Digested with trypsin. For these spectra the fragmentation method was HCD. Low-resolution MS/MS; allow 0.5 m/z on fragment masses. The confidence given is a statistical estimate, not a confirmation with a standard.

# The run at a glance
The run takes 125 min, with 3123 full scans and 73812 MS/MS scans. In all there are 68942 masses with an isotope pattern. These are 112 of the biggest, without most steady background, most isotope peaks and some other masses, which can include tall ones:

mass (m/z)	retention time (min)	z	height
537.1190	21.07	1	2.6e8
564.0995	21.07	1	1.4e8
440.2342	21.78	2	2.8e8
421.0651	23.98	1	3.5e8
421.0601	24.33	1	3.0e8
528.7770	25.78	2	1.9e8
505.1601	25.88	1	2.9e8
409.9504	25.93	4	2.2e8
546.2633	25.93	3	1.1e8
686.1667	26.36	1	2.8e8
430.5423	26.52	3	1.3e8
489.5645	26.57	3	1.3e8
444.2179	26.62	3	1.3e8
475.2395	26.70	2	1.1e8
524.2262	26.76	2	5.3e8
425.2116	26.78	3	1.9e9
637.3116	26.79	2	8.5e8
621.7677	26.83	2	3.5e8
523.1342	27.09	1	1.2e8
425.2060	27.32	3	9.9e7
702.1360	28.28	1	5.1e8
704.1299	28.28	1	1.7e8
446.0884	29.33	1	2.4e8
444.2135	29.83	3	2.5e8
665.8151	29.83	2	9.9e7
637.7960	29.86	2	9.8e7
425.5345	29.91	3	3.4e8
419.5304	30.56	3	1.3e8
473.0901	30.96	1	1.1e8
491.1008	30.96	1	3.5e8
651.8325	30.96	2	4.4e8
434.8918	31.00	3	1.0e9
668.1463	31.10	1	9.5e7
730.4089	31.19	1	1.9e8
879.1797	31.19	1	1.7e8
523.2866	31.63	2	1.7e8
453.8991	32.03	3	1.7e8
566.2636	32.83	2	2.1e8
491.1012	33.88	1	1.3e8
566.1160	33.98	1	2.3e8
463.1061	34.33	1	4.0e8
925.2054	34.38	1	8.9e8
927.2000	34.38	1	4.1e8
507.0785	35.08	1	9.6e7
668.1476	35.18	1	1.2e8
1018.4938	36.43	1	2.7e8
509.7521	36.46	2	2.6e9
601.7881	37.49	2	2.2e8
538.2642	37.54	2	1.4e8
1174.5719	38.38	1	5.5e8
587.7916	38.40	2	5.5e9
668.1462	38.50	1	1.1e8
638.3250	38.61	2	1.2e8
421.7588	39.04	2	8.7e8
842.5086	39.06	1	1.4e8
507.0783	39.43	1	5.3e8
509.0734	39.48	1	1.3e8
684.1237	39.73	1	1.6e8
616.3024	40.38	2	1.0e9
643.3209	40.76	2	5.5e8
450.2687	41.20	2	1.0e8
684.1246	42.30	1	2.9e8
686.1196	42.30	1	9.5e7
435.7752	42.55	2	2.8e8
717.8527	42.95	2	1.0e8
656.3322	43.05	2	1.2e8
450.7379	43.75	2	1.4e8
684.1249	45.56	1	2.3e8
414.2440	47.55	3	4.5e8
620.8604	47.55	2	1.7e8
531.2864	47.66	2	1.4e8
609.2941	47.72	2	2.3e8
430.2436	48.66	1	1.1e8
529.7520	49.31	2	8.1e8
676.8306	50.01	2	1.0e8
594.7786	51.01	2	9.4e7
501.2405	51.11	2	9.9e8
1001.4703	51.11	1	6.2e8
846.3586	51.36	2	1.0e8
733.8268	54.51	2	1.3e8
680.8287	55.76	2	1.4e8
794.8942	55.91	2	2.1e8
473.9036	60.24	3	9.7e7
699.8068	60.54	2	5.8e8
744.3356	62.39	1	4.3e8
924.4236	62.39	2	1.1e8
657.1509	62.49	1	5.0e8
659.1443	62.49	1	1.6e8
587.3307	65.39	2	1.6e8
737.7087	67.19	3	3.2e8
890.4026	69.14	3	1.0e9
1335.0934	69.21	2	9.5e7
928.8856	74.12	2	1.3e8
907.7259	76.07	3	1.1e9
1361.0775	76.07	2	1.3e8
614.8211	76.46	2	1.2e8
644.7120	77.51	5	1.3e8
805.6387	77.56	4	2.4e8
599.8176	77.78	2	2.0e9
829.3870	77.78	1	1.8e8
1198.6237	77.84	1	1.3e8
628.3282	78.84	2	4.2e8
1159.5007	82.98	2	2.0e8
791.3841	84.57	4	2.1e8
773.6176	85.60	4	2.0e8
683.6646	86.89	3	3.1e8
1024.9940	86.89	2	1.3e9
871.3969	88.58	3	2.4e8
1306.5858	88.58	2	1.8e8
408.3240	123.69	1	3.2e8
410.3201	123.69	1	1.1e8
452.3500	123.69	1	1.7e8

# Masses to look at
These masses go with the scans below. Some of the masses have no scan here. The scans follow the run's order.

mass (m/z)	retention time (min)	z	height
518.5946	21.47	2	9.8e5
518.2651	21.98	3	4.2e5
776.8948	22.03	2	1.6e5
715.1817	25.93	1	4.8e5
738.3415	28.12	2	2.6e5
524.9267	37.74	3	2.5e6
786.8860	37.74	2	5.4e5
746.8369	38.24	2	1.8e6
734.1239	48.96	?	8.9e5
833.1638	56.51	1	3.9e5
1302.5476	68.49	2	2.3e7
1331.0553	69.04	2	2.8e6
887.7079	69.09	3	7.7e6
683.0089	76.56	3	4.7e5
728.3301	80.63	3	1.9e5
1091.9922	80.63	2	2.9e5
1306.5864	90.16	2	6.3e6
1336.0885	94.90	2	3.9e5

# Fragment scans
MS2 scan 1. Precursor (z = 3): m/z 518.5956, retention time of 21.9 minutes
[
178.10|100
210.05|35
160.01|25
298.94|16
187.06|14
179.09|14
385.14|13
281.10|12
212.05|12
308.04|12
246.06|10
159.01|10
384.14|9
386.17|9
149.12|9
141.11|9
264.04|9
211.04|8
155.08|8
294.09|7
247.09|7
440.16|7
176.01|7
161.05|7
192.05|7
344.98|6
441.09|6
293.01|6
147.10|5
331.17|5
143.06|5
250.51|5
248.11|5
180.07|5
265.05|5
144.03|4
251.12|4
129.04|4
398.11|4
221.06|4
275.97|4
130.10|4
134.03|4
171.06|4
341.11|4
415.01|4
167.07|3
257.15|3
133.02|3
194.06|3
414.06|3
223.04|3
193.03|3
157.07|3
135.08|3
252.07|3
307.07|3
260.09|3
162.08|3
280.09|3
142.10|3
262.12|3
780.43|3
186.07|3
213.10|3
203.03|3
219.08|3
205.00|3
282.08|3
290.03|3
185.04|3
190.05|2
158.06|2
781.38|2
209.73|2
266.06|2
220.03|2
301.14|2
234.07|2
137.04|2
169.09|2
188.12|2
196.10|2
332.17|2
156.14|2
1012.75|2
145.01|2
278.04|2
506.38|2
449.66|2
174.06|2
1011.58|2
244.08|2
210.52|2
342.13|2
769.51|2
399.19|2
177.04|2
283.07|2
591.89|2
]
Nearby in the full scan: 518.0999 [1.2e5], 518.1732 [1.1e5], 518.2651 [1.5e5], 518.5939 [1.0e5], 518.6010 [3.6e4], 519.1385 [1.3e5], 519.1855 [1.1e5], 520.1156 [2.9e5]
Fragment assignments:
  147.10 y1
  234.07 y2
  331.17 y3
  769.51 y7
  385.14 y7++
  187.06 b2
  301.14 b3
  169.09 b2-H2O
  384.14 b8-H2O++
  159.01 a2
Likeliest peptide: GENAAVNQ[+0.9840]RPANPSK
Match probability: 50%
Lower-ranked matches: GENAAVN[+0.9840]QRPANPSK, probability 20%; none of these, probability 30%
Same sequence; the site is what is uncertain.

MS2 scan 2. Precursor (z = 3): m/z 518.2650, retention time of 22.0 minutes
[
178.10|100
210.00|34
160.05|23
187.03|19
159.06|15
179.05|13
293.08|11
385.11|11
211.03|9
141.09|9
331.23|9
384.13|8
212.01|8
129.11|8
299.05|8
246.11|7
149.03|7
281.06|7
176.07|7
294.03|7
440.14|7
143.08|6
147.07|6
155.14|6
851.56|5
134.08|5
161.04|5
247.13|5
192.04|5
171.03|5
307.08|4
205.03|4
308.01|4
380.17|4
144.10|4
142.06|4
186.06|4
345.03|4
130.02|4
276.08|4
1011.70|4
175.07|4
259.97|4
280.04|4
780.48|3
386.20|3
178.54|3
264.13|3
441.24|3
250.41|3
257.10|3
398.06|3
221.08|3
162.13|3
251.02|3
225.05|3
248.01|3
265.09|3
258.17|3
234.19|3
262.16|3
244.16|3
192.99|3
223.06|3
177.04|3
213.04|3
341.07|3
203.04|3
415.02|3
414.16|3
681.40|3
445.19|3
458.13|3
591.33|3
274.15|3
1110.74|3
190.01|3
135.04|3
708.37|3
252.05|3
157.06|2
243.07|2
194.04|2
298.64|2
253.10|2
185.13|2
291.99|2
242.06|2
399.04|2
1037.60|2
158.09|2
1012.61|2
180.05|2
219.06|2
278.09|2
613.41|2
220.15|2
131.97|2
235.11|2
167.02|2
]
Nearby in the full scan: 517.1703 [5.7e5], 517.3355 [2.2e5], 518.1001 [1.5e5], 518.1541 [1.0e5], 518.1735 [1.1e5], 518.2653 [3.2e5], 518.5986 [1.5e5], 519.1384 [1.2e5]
Fragment assignments:
  147.07 y1
  234.19 y2
  331.23 y3
  445.19 y4
  613.41 y6
  385.11 y7++
  187.03 b2
  1037.60 b10
  159.06 a2
  384.13 b8-H2O++ or b8-NH3++
Likeliest peptide: GENAAVNQRPANPSK
Match probability: 90%

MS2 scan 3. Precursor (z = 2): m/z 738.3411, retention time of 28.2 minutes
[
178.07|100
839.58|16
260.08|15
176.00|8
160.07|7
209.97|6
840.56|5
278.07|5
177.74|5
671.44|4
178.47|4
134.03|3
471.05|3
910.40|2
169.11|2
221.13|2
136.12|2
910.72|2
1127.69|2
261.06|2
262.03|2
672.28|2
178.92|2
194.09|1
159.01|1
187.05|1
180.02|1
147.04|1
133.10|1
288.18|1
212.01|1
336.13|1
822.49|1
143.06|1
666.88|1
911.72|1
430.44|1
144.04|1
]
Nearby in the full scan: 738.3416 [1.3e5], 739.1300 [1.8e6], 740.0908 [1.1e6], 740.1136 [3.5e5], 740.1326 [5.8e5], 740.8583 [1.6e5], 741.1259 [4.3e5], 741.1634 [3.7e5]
Fragment assignments:
  671.44 y7
  839.58 y9
  910.40 y10
  672.28 y7 isotope
  840.56 y9 isotope
Likeliest peptide: YGESEAPAPSGPGTR
Match probability: 90%

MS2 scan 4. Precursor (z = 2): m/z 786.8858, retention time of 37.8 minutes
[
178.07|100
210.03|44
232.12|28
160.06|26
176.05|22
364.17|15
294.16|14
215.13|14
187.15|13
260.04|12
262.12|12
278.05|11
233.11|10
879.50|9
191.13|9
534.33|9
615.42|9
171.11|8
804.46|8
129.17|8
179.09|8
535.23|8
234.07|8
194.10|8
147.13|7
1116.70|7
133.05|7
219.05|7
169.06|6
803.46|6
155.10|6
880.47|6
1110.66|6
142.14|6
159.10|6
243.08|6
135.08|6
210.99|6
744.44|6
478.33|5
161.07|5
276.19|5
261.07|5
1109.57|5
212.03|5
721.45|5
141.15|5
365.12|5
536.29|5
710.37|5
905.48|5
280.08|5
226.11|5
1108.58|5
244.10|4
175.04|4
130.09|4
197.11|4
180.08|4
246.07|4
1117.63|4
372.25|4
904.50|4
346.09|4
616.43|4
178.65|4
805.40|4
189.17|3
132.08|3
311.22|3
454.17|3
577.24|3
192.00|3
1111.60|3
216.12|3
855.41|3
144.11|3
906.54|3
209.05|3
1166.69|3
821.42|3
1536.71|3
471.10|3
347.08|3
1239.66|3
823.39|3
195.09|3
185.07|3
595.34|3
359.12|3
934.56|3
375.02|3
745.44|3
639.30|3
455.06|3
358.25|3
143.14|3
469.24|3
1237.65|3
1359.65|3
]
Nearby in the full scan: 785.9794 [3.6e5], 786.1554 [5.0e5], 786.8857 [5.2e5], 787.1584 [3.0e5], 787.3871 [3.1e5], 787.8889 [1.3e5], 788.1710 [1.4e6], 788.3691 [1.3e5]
Fragment assignments:
  147.13 y1
  294.16 y2
  478.33 y4
  615.42 y5
  744.44 y6
  215.13 b2
  1166.69 b10
  129.17 y1-H2O
  276.19 y2-H2O
  855.41 y7-NH3
  197.11 b2-H2O
  311.22 b3-H2O
  187.15 a2
  616.43 y5 isotope
  745.44 y6 isotope
Likeliest peptide: LTNQDEQEHALFK
Match probability: 90%

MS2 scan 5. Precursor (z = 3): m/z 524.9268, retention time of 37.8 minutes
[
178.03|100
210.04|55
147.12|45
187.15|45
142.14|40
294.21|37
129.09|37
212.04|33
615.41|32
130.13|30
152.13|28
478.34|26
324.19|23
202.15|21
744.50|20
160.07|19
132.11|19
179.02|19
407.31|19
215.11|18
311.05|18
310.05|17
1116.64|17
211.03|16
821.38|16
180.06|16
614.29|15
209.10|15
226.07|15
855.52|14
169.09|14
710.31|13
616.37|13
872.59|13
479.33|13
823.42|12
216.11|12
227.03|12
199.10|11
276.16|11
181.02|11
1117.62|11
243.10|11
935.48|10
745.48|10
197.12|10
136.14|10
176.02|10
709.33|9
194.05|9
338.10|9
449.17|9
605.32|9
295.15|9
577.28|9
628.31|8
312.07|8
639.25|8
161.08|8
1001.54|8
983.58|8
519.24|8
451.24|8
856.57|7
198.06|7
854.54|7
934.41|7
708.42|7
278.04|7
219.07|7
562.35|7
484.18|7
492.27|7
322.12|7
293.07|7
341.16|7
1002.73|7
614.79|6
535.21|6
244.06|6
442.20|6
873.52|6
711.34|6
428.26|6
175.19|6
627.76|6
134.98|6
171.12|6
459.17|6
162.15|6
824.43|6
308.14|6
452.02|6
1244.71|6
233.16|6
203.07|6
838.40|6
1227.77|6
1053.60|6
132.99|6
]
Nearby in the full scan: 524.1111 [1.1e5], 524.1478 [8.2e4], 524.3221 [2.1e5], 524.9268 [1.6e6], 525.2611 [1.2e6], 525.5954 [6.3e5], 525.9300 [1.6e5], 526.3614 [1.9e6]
Same neutral mass as scan 4, in a different charge state and at about the same time. The peaks in common include that scan's b2, y1, y2, y4, y5 and y6.
Fragment assignments:
  147.12 y1
  294.21 y2
  407.31 y3
  478.34 y4
  615.41 y5
  744.50 y6
  872.59 y7
  1001.54 y8
  1116.64 y9
  1244.71 y10
  215.11 b2
  129.09 y1-H2O
  855.52 y7-NH3
  983.58 y8-H2O
  197.12 b2-H2O
  187.15 a2
  616.37 y5 isotope
  745.48 y6 isotope
  856.57 y7-NH3 isotope
  873.52 y7 isotope
  1117.62 y9 isotope
Likeliest peptide: LTNQDEQEHALFK
Match probability: 99%

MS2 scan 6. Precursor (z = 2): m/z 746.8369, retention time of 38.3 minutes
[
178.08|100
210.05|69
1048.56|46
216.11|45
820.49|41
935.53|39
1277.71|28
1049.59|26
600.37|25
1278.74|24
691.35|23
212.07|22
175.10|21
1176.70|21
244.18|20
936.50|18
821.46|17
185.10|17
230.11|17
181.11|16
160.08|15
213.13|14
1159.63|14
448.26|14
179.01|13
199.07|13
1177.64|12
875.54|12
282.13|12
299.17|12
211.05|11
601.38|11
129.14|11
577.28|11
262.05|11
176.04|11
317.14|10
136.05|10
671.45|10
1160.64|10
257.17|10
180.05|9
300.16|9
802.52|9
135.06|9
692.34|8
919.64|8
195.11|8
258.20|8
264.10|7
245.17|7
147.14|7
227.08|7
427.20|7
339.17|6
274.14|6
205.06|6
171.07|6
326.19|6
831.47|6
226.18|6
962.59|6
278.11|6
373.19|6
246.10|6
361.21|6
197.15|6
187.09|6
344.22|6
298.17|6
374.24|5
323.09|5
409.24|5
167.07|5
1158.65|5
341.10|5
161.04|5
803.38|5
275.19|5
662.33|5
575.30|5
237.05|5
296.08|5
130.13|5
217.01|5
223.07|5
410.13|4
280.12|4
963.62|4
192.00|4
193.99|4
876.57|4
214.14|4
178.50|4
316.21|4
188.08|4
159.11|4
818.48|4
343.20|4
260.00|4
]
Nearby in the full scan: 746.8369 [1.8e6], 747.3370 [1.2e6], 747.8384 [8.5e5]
Fragment assignments:
  175.10 y1
  361.21 y2
  448.26 y3
  577.28 y4
  691.35 y5
  820.49 y6
  935.53 y7
  1048.56 y8
  1176.70 y9
  1277.71 y10
  216.11 b2
  317.14 b3
  802.52 b7
  343.20 y2-H2O
  344.22 y2-NH3
  1158.65 y9-H2O
  1159.63 y9-NH3
  199.07 b2-NH3
  299.17 b3-H2O
  427.20 b4-H2O
  159.11 immonium W
  692.34 y5 isotope
  821.46 y6 isotope
  936.50 y7 isotope
  1049.59 y8 isotope
  1160.64 y9-NH3 isotope
  1177.64 y9 isotope
  1278.74 y10 isotope
Likeliest peptide: SQTQLDENESWR
Match probability: 99%

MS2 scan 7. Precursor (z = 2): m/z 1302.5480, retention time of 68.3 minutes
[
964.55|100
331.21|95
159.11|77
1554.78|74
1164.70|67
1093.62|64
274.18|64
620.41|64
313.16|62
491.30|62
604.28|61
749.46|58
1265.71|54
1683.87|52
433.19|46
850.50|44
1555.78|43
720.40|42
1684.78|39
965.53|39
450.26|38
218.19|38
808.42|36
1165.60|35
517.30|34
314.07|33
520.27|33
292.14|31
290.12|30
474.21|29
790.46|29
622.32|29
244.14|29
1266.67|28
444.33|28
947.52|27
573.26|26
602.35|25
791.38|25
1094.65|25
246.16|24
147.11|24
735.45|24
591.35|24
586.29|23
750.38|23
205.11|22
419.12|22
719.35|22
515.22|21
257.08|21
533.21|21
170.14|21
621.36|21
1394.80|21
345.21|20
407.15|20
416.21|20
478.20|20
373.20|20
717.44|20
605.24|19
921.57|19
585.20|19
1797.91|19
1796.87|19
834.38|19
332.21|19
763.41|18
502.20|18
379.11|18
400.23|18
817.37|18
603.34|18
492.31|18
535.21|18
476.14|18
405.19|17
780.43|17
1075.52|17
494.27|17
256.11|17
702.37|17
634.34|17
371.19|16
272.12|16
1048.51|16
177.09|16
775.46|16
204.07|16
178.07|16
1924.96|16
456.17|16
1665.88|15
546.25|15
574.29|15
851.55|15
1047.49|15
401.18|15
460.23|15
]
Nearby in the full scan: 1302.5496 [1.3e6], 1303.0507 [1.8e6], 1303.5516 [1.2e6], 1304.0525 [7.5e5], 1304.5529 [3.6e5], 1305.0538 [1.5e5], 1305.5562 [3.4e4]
Fragment assignments:
  147.11 y1
  218.19 y2
  491.30 y4
  620.41 y5
  749.46 y6
  850.50 y7
  964.55 y8
  1093.62 y9
  1164.70 y10
  1265.71 y11
  1394.80 y12
  1554.78 y13
  1683.87 y14
  1796.87 y15
  1924.96 y17
  274.18 b2
  331.21 b3
  478.20 b4
  808.42 b8
  921.57 b9
  602.35 y5-H2O
  947.52 y8-NH3
  1075.52 y9-H2O
  256.11 b2-H2O
  313.16 b3-H2O
  460.23 b4-H2O
  719.35 b7-H2O
  790.46 b8-H2O
  246.16 a2
  780.43 a8
  492.31 y4 isotope
  621.36 y5 isotope
  750.38 y6 isotope
  851.55 y7 isotope
  965.53 y8 isotope
  1094.65 y9 isotope
  1165.60 y10 isotope
  1266.67 y11 isotope
  1555.78 y13 isotope
  1684.78 y14 isotope
  1797.91 y15 isotope
Likeliest peptide: WSGFSDGAIEC[+57.0215]ETAENTEEC[+57.0215]IAK
Match probability: 99%

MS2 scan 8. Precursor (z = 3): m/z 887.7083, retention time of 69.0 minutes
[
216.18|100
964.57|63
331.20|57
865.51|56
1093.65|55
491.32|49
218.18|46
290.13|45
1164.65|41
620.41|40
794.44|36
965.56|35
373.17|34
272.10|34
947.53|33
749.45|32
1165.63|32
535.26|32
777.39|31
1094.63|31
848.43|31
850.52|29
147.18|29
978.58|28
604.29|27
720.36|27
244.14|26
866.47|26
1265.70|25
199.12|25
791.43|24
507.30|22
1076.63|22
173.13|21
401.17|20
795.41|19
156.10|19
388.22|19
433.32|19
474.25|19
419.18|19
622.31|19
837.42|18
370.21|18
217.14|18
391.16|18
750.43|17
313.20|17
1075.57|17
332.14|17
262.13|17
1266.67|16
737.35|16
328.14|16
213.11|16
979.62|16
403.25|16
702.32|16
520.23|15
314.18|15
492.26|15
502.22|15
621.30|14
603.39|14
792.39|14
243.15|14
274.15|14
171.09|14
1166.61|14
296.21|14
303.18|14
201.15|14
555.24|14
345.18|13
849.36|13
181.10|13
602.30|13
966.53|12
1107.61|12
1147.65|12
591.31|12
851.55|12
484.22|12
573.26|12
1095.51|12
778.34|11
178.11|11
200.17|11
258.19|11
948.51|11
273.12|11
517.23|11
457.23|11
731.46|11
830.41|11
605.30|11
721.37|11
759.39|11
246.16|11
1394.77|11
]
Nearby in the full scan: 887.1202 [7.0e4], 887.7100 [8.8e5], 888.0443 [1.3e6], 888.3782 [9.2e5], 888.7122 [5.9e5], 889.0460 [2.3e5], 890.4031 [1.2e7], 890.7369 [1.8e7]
Compared with scan 7, the neutral mass is about 57.02 Da heavier. The peaks in common include scan 7's y5, y6, y7, y8, y9, y10, y11 and y12. Moved by the same mass: scan 7's b2 to 331.20, b3 to 388.22, b4 to 535.26, b8 to 865.51, b9 to 978.58.
Fragment assignments:
  147.18 y1
  218.18 y2
  491.32 y4
  620.41 y5
  749.45 y6
  850.52 y7
  964.57 y8
  1093.65 y9
  1164.65 y10
  1265.70 y11
  1394.77 y12
  244.14 b1
  331.20 b2
  388.22 b3
  535.26 b4
  622.31 b5
  737.35 b6
  794.44 b7
  865.51 b8
  978.58 b9
  1107.61 b10
  603.39 y5-NH3
  731.46 y6-H2O
  947.53 y8-NH3
  1075.57 y9-H2O
  313.20 b2-H2O
  370.21 b3-H2O
  216.18 a1
  507.30 a4
  837.42 a8
  492.26 y4 isotope
  621.30 y5 isotope
  750.43 y6 isotope
  795.41 b7 isotope
  851.55 y7 isotope
  866.47 b8 isotope
  948.51 y8-NH3 isotope
  965.56 y8 isotope
  979.62 b9 isotope
  1094.63 y9 isotope
  1165.63 y10 isotope
  1266.67 y11 isotope
Likeliest peptide: [+57.0215]-WSGFSDGAIEC[+57.0215]ETAENTEEC[+57.0215]IAK
Match probability: 70%
Lower-ranked matches: none of these, probability 30%

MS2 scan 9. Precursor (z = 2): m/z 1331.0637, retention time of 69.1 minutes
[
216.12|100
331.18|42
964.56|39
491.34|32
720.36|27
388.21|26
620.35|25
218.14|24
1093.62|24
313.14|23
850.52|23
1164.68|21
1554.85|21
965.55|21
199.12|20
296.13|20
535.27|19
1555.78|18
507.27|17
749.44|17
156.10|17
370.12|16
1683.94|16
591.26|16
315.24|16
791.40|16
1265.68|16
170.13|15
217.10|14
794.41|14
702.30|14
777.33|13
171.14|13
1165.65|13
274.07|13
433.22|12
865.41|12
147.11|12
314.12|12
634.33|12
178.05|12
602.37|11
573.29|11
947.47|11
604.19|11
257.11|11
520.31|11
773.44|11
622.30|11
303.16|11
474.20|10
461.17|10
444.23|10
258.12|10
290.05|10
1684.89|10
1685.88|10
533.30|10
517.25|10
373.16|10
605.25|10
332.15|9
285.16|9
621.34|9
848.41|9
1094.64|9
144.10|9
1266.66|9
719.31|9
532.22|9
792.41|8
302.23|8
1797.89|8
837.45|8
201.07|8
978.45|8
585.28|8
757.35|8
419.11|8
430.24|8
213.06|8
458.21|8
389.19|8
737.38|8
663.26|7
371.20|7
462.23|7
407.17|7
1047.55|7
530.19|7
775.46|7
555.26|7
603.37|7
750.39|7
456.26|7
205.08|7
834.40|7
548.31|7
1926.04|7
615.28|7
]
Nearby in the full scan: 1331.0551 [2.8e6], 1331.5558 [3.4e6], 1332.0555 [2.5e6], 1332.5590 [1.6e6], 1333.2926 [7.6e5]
Fragment assignments: nothing assigned
Likeliest peptide: none found

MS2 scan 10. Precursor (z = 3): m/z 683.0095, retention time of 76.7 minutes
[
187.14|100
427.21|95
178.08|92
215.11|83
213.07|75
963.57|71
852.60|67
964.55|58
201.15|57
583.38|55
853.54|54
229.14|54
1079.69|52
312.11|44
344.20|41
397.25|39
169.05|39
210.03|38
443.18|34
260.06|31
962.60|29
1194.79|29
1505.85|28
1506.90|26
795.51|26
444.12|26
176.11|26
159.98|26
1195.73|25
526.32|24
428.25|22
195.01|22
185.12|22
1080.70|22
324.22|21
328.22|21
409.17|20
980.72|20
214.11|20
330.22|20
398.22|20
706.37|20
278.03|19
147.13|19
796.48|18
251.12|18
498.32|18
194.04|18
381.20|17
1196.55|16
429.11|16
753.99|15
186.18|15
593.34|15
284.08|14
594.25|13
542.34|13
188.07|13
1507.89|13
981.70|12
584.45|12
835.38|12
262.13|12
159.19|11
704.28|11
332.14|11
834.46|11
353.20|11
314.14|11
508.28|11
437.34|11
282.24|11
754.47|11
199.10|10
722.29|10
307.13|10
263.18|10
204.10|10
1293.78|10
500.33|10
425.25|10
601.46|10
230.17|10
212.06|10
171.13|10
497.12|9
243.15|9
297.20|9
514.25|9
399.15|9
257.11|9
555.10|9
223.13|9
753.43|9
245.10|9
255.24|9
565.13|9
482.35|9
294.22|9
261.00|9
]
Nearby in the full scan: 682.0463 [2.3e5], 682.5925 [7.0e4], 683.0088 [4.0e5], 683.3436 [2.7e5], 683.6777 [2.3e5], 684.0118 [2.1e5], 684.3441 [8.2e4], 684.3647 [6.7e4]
Fragment assignments:
  147.13 y1
  260.06 y2
  397.25 y3
  583.38 y4
  795.51 y6
  852.60 y7
  980.72 y8
  1079.69 y9
  1194.79 y10
  1293.78 y11
  1505.85 y13
  753.43 y13++
  215.11 b2
  328.22 b3
  443.18 b4
  542.34 b5
  754.47 b7
  834.46 y7-H2O
  962.60 y8-H2O
  425.25 b4-H2O
  187.14 a2
  427.21 y7++ or b8++
  159.19 immonium W
  584.45 y4 isotope
  981.70 y8 isotope
  1080.70 y9 isotope
  1506.90 y13 isotope
Likeliest peptide: VDIDVPDVDVQGPDWHLK
Match probability: 80%
Lower-ranked matches: VDVDIPDVDVQGPDWHLK, probability 10%
The evidence is split between these peptides.

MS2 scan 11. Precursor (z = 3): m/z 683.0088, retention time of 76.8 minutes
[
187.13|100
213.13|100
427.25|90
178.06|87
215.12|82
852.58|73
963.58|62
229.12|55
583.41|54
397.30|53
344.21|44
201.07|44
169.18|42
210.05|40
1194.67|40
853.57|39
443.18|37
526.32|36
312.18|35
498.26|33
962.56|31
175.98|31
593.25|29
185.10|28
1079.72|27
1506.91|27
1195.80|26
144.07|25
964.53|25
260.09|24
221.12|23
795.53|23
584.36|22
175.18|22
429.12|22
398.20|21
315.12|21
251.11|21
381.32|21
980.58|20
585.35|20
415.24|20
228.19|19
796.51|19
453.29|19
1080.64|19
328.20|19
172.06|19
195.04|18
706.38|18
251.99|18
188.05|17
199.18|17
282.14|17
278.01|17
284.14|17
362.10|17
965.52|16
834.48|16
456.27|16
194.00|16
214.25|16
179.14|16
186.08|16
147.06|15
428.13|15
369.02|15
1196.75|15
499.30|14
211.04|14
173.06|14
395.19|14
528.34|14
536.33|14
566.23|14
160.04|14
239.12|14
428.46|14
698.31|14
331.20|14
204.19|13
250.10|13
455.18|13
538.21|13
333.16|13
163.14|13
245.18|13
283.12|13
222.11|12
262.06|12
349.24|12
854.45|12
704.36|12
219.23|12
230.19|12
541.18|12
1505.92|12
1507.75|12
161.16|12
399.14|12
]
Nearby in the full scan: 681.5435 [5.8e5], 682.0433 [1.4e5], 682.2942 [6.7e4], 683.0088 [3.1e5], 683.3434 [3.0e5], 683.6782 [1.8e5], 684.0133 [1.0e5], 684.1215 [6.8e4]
Fragment assignments:
  147.06 y1
  260.09 y2
  397.30 y3
  583.41 y4
  698.31 y5
  795.53 y6
  852.58 y7
  980.58 y8
  1079.72 y9
  1194.67 y10
  1505.92 y13
  215.12 b2
  328.20 b3
  443.18 b4
  834.48 y7-H2O
  187.13 a2
  584.36 y4 isotope
  1080.64 y9 isotope
Likeliest peptide: VDIDVPDVDVQGPDWHLK
Match probability: 85%
Lower-ranked matches: none of these, probability 15%

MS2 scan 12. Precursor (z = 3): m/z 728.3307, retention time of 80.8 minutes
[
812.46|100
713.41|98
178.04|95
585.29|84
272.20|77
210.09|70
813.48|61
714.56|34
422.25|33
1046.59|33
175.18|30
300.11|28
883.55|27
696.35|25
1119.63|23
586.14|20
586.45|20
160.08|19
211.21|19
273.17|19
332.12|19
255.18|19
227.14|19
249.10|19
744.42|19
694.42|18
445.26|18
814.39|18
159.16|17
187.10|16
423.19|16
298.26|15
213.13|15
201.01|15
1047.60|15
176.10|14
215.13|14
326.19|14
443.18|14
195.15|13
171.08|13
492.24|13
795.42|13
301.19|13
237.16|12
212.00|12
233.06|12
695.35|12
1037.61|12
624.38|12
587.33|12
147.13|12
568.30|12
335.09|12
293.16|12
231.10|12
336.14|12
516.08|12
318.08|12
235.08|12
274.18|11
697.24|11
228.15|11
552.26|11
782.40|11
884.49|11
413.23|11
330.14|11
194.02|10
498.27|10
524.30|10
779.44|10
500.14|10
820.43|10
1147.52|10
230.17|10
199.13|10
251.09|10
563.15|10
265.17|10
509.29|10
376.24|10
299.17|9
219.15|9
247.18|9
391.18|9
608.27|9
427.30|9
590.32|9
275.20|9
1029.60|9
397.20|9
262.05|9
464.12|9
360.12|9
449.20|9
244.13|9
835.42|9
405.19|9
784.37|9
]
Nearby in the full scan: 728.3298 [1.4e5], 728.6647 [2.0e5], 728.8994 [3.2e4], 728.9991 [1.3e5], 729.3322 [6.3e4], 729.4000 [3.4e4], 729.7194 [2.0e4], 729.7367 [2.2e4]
Fragment assignments:
  175.18 y1
  422.25 y3
  585.29 y4
  713.41 y5
  812.46 y6
  883.55 y7
  1046.59 y8
  1147.52 y9
  413.23 b3
  744.42 b6
  405.19 y3-NH3
  568.30 y4-NH3
  696.35 y5-NH3
  795.42 y6-NH3
  272.20 a2
  159.16 immonium W
  586.14 y4 isotope
  697.24 y5-NH3 isotope
  714.56 y5 isotope
  813.48 y6 isotope
  884.49 y7 isotope
  1047.60 y8 isotope
Likeliest peptide: WIIDTDYETYAVQYSC[+57.0215]R
Match probability: 99%

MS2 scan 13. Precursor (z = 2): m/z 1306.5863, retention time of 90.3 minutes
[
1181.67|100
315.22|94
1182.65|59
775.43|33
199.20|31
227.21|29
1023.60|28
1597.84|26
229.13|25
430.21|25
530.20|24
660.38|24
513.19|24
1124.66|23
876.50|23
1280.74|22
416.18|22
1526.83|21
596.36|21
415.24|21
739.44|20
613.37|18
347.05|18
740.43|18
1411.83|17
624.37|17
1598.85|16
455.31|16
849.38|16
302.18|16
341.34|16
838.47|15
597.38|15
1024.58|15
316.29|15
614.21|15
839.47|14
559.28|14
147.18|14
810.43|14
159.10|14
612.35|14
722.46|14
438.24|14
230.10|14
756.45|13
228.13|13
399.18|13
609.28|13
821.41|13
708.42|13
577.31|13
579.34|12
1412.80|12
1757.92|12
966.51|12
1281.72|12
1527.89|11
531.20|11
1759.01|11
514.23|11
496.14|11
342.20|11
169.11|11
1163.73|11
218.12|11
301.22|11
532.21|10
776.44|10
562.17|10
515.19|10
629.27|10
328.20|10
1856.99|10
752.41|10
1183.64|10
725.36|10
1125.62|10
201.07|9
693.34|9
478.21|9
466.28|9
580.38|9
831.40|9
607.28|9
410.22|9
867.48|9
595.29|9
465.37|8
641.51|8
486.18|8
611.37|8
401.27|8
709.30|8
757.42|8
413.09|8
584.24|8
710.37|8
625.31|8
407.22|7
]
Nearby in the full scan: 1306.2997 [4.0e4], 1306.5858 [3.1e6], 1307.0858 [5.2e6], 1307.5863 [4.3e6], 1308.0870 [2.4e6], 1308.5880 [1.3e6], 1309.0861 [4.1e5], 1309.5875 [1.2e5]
Fragment assignments:
  147.18 y1
  315.22 y3
  430.21 y4
  559.28 y5
  660.38 y6
  775.43 y7
  876.50 y8
  1023.60 y9
  1124.66 y10
  1181.67 y11
  1280.74 y12
  1411.83 y13
  1526.83 y14
  1597.84 y15
  1757.92 y16
  1856.99 y17
  227.21 b2
  341.34 b3
  455.31 b4
  641.51 b5
  756.45 b6
  624.37 b5-NH3
  739.44 b6-NH3
  838.47 b7-NH3
  199.20 a2
  613.37 a5
  159.10 immonium W
  625.31 b5-NH3 isotope
  776.44 y7 isotope
  1024.58 y9 isotope
  1125.62 y10 isotope
  1182.65 y11 isotope
  1281.72 y12 isotope
  1412.80 y13 isotope
  1527.89 y14 isotope
  1598.85 y15 isotope
  1759.01 y16 isotope
Likeliest peptide: LLNNWDVC[+57.0215]ADMVGTFTDTEDPAK
Match probability: 99%

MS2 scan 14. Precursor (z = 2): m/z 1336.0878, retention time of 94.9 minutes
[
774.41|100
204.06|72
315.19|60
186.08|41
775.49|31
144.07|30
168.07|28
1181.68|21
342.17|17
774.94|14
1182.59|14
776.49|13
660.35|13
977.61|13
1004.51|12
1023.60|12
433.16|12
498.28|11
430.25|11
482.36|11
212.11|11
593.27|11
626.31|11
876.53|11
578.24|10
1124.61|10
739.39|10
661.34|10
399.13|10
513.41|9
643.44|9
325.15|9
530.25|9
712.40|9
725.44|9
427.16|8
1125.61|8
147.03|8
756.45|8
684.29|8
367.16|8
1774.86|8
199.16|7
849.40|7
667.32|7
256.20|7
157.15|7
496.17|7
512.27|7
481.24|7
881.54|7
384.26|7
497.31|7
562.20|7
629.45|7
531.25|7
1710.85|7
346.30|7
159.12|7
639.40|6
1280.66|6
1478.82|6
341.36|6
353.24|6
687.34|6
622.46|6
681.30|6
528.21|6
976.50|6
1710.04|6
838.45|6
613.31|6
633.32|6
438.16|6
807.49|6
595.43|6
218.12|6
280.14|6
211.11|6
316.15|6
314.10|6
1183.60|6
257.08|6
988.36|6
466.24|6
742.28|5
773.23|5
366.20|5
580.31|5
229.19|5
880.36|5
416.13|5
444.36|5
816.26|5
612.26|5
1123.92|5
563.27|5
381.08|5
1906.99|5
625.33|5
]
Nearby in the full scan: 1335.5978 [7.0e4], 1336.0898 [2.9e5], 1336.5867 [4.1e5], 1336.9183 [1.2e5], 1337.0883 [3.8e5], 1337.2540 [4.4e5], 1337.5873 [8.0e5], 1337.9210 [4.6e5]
Against scan 13, the neutral mass is about 59.00 Da heavier. The peaks in common include scan 13's y3, y4, y6, y8, y9, y10, y11 and y12.
Fragment assignments:
  147.03 y1
  218.12 y2
  315.19 y3
  430.25 y4
  660.35 y6
  876.53 y8
  1023.60 y9
  1124.61 y10
  1181.68 y11
  1280.66 y12
  807.49 y15++
  157.15 b1
  384.26 b3
  498.28 b4
  684.29 b5
  643.44 y6-NH3
  366.20 b3-H2O
  367.16 b3-NH3
  481.24 b4-NH3
  667.32 b5-NH3
  880.36 b7-H2O
  881.54 b7-NH3
  159.12 immonium W
  1125.61 y10 isotope
  1182.59 y11 isotope
Likeliest peptide: [+43.0058]-LLNNWDVC[+57.0215]ADM[+15.9949]VGTFTDTEDPAK
Match probability: 80%
Lower-ranked matches: none of these, probability 20%

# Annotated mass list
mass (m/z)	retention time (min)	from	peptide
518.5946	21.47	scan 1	GENAAVNQ[+0.9840]RPANPSK (uncertain)
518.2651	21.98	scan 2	GENAAVNQRPANPSK
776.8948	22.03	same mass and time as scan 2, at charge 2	GENAAVNQRPANPSK
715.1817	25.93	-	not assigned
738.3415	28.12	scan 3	YGESEAPAPSGPGTR
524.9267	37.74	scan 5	LTNQDEQEHALFK
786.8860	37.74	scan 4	LTNQDEQEHALFK
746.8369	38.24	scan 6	SQTQLDENESWR
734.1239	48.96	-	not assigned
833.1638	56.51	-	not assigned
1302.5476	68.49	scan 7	WSGFSDGAIEC[+57.0215]ETAENTEEC[+57.0215]IAK
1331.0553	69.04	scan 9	not assigned
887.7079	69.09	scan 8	[+57.0215]-WSGFSDGAIEC[+57.0215]ETAENTEEC[+57.0215]IAK (uncertain)
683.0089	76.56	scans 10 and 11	VDIDVPDVDVQGPDWHLK
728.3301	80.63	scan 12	WIIDTDYETYAVQYSC[+57.0215]R
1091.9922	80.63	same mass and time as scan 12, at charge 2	WIIDTDYETYAVQYSC[+57.0215]R
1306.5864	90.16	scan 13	LLNNWDVC[+57.0215]ADMVGTFTDTEDPAK
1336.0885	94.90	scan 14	[+43.0058]-LLNNWDVC[+57.0215]ADM[+15.9949]VGTFTDTEDPAK (uncertain)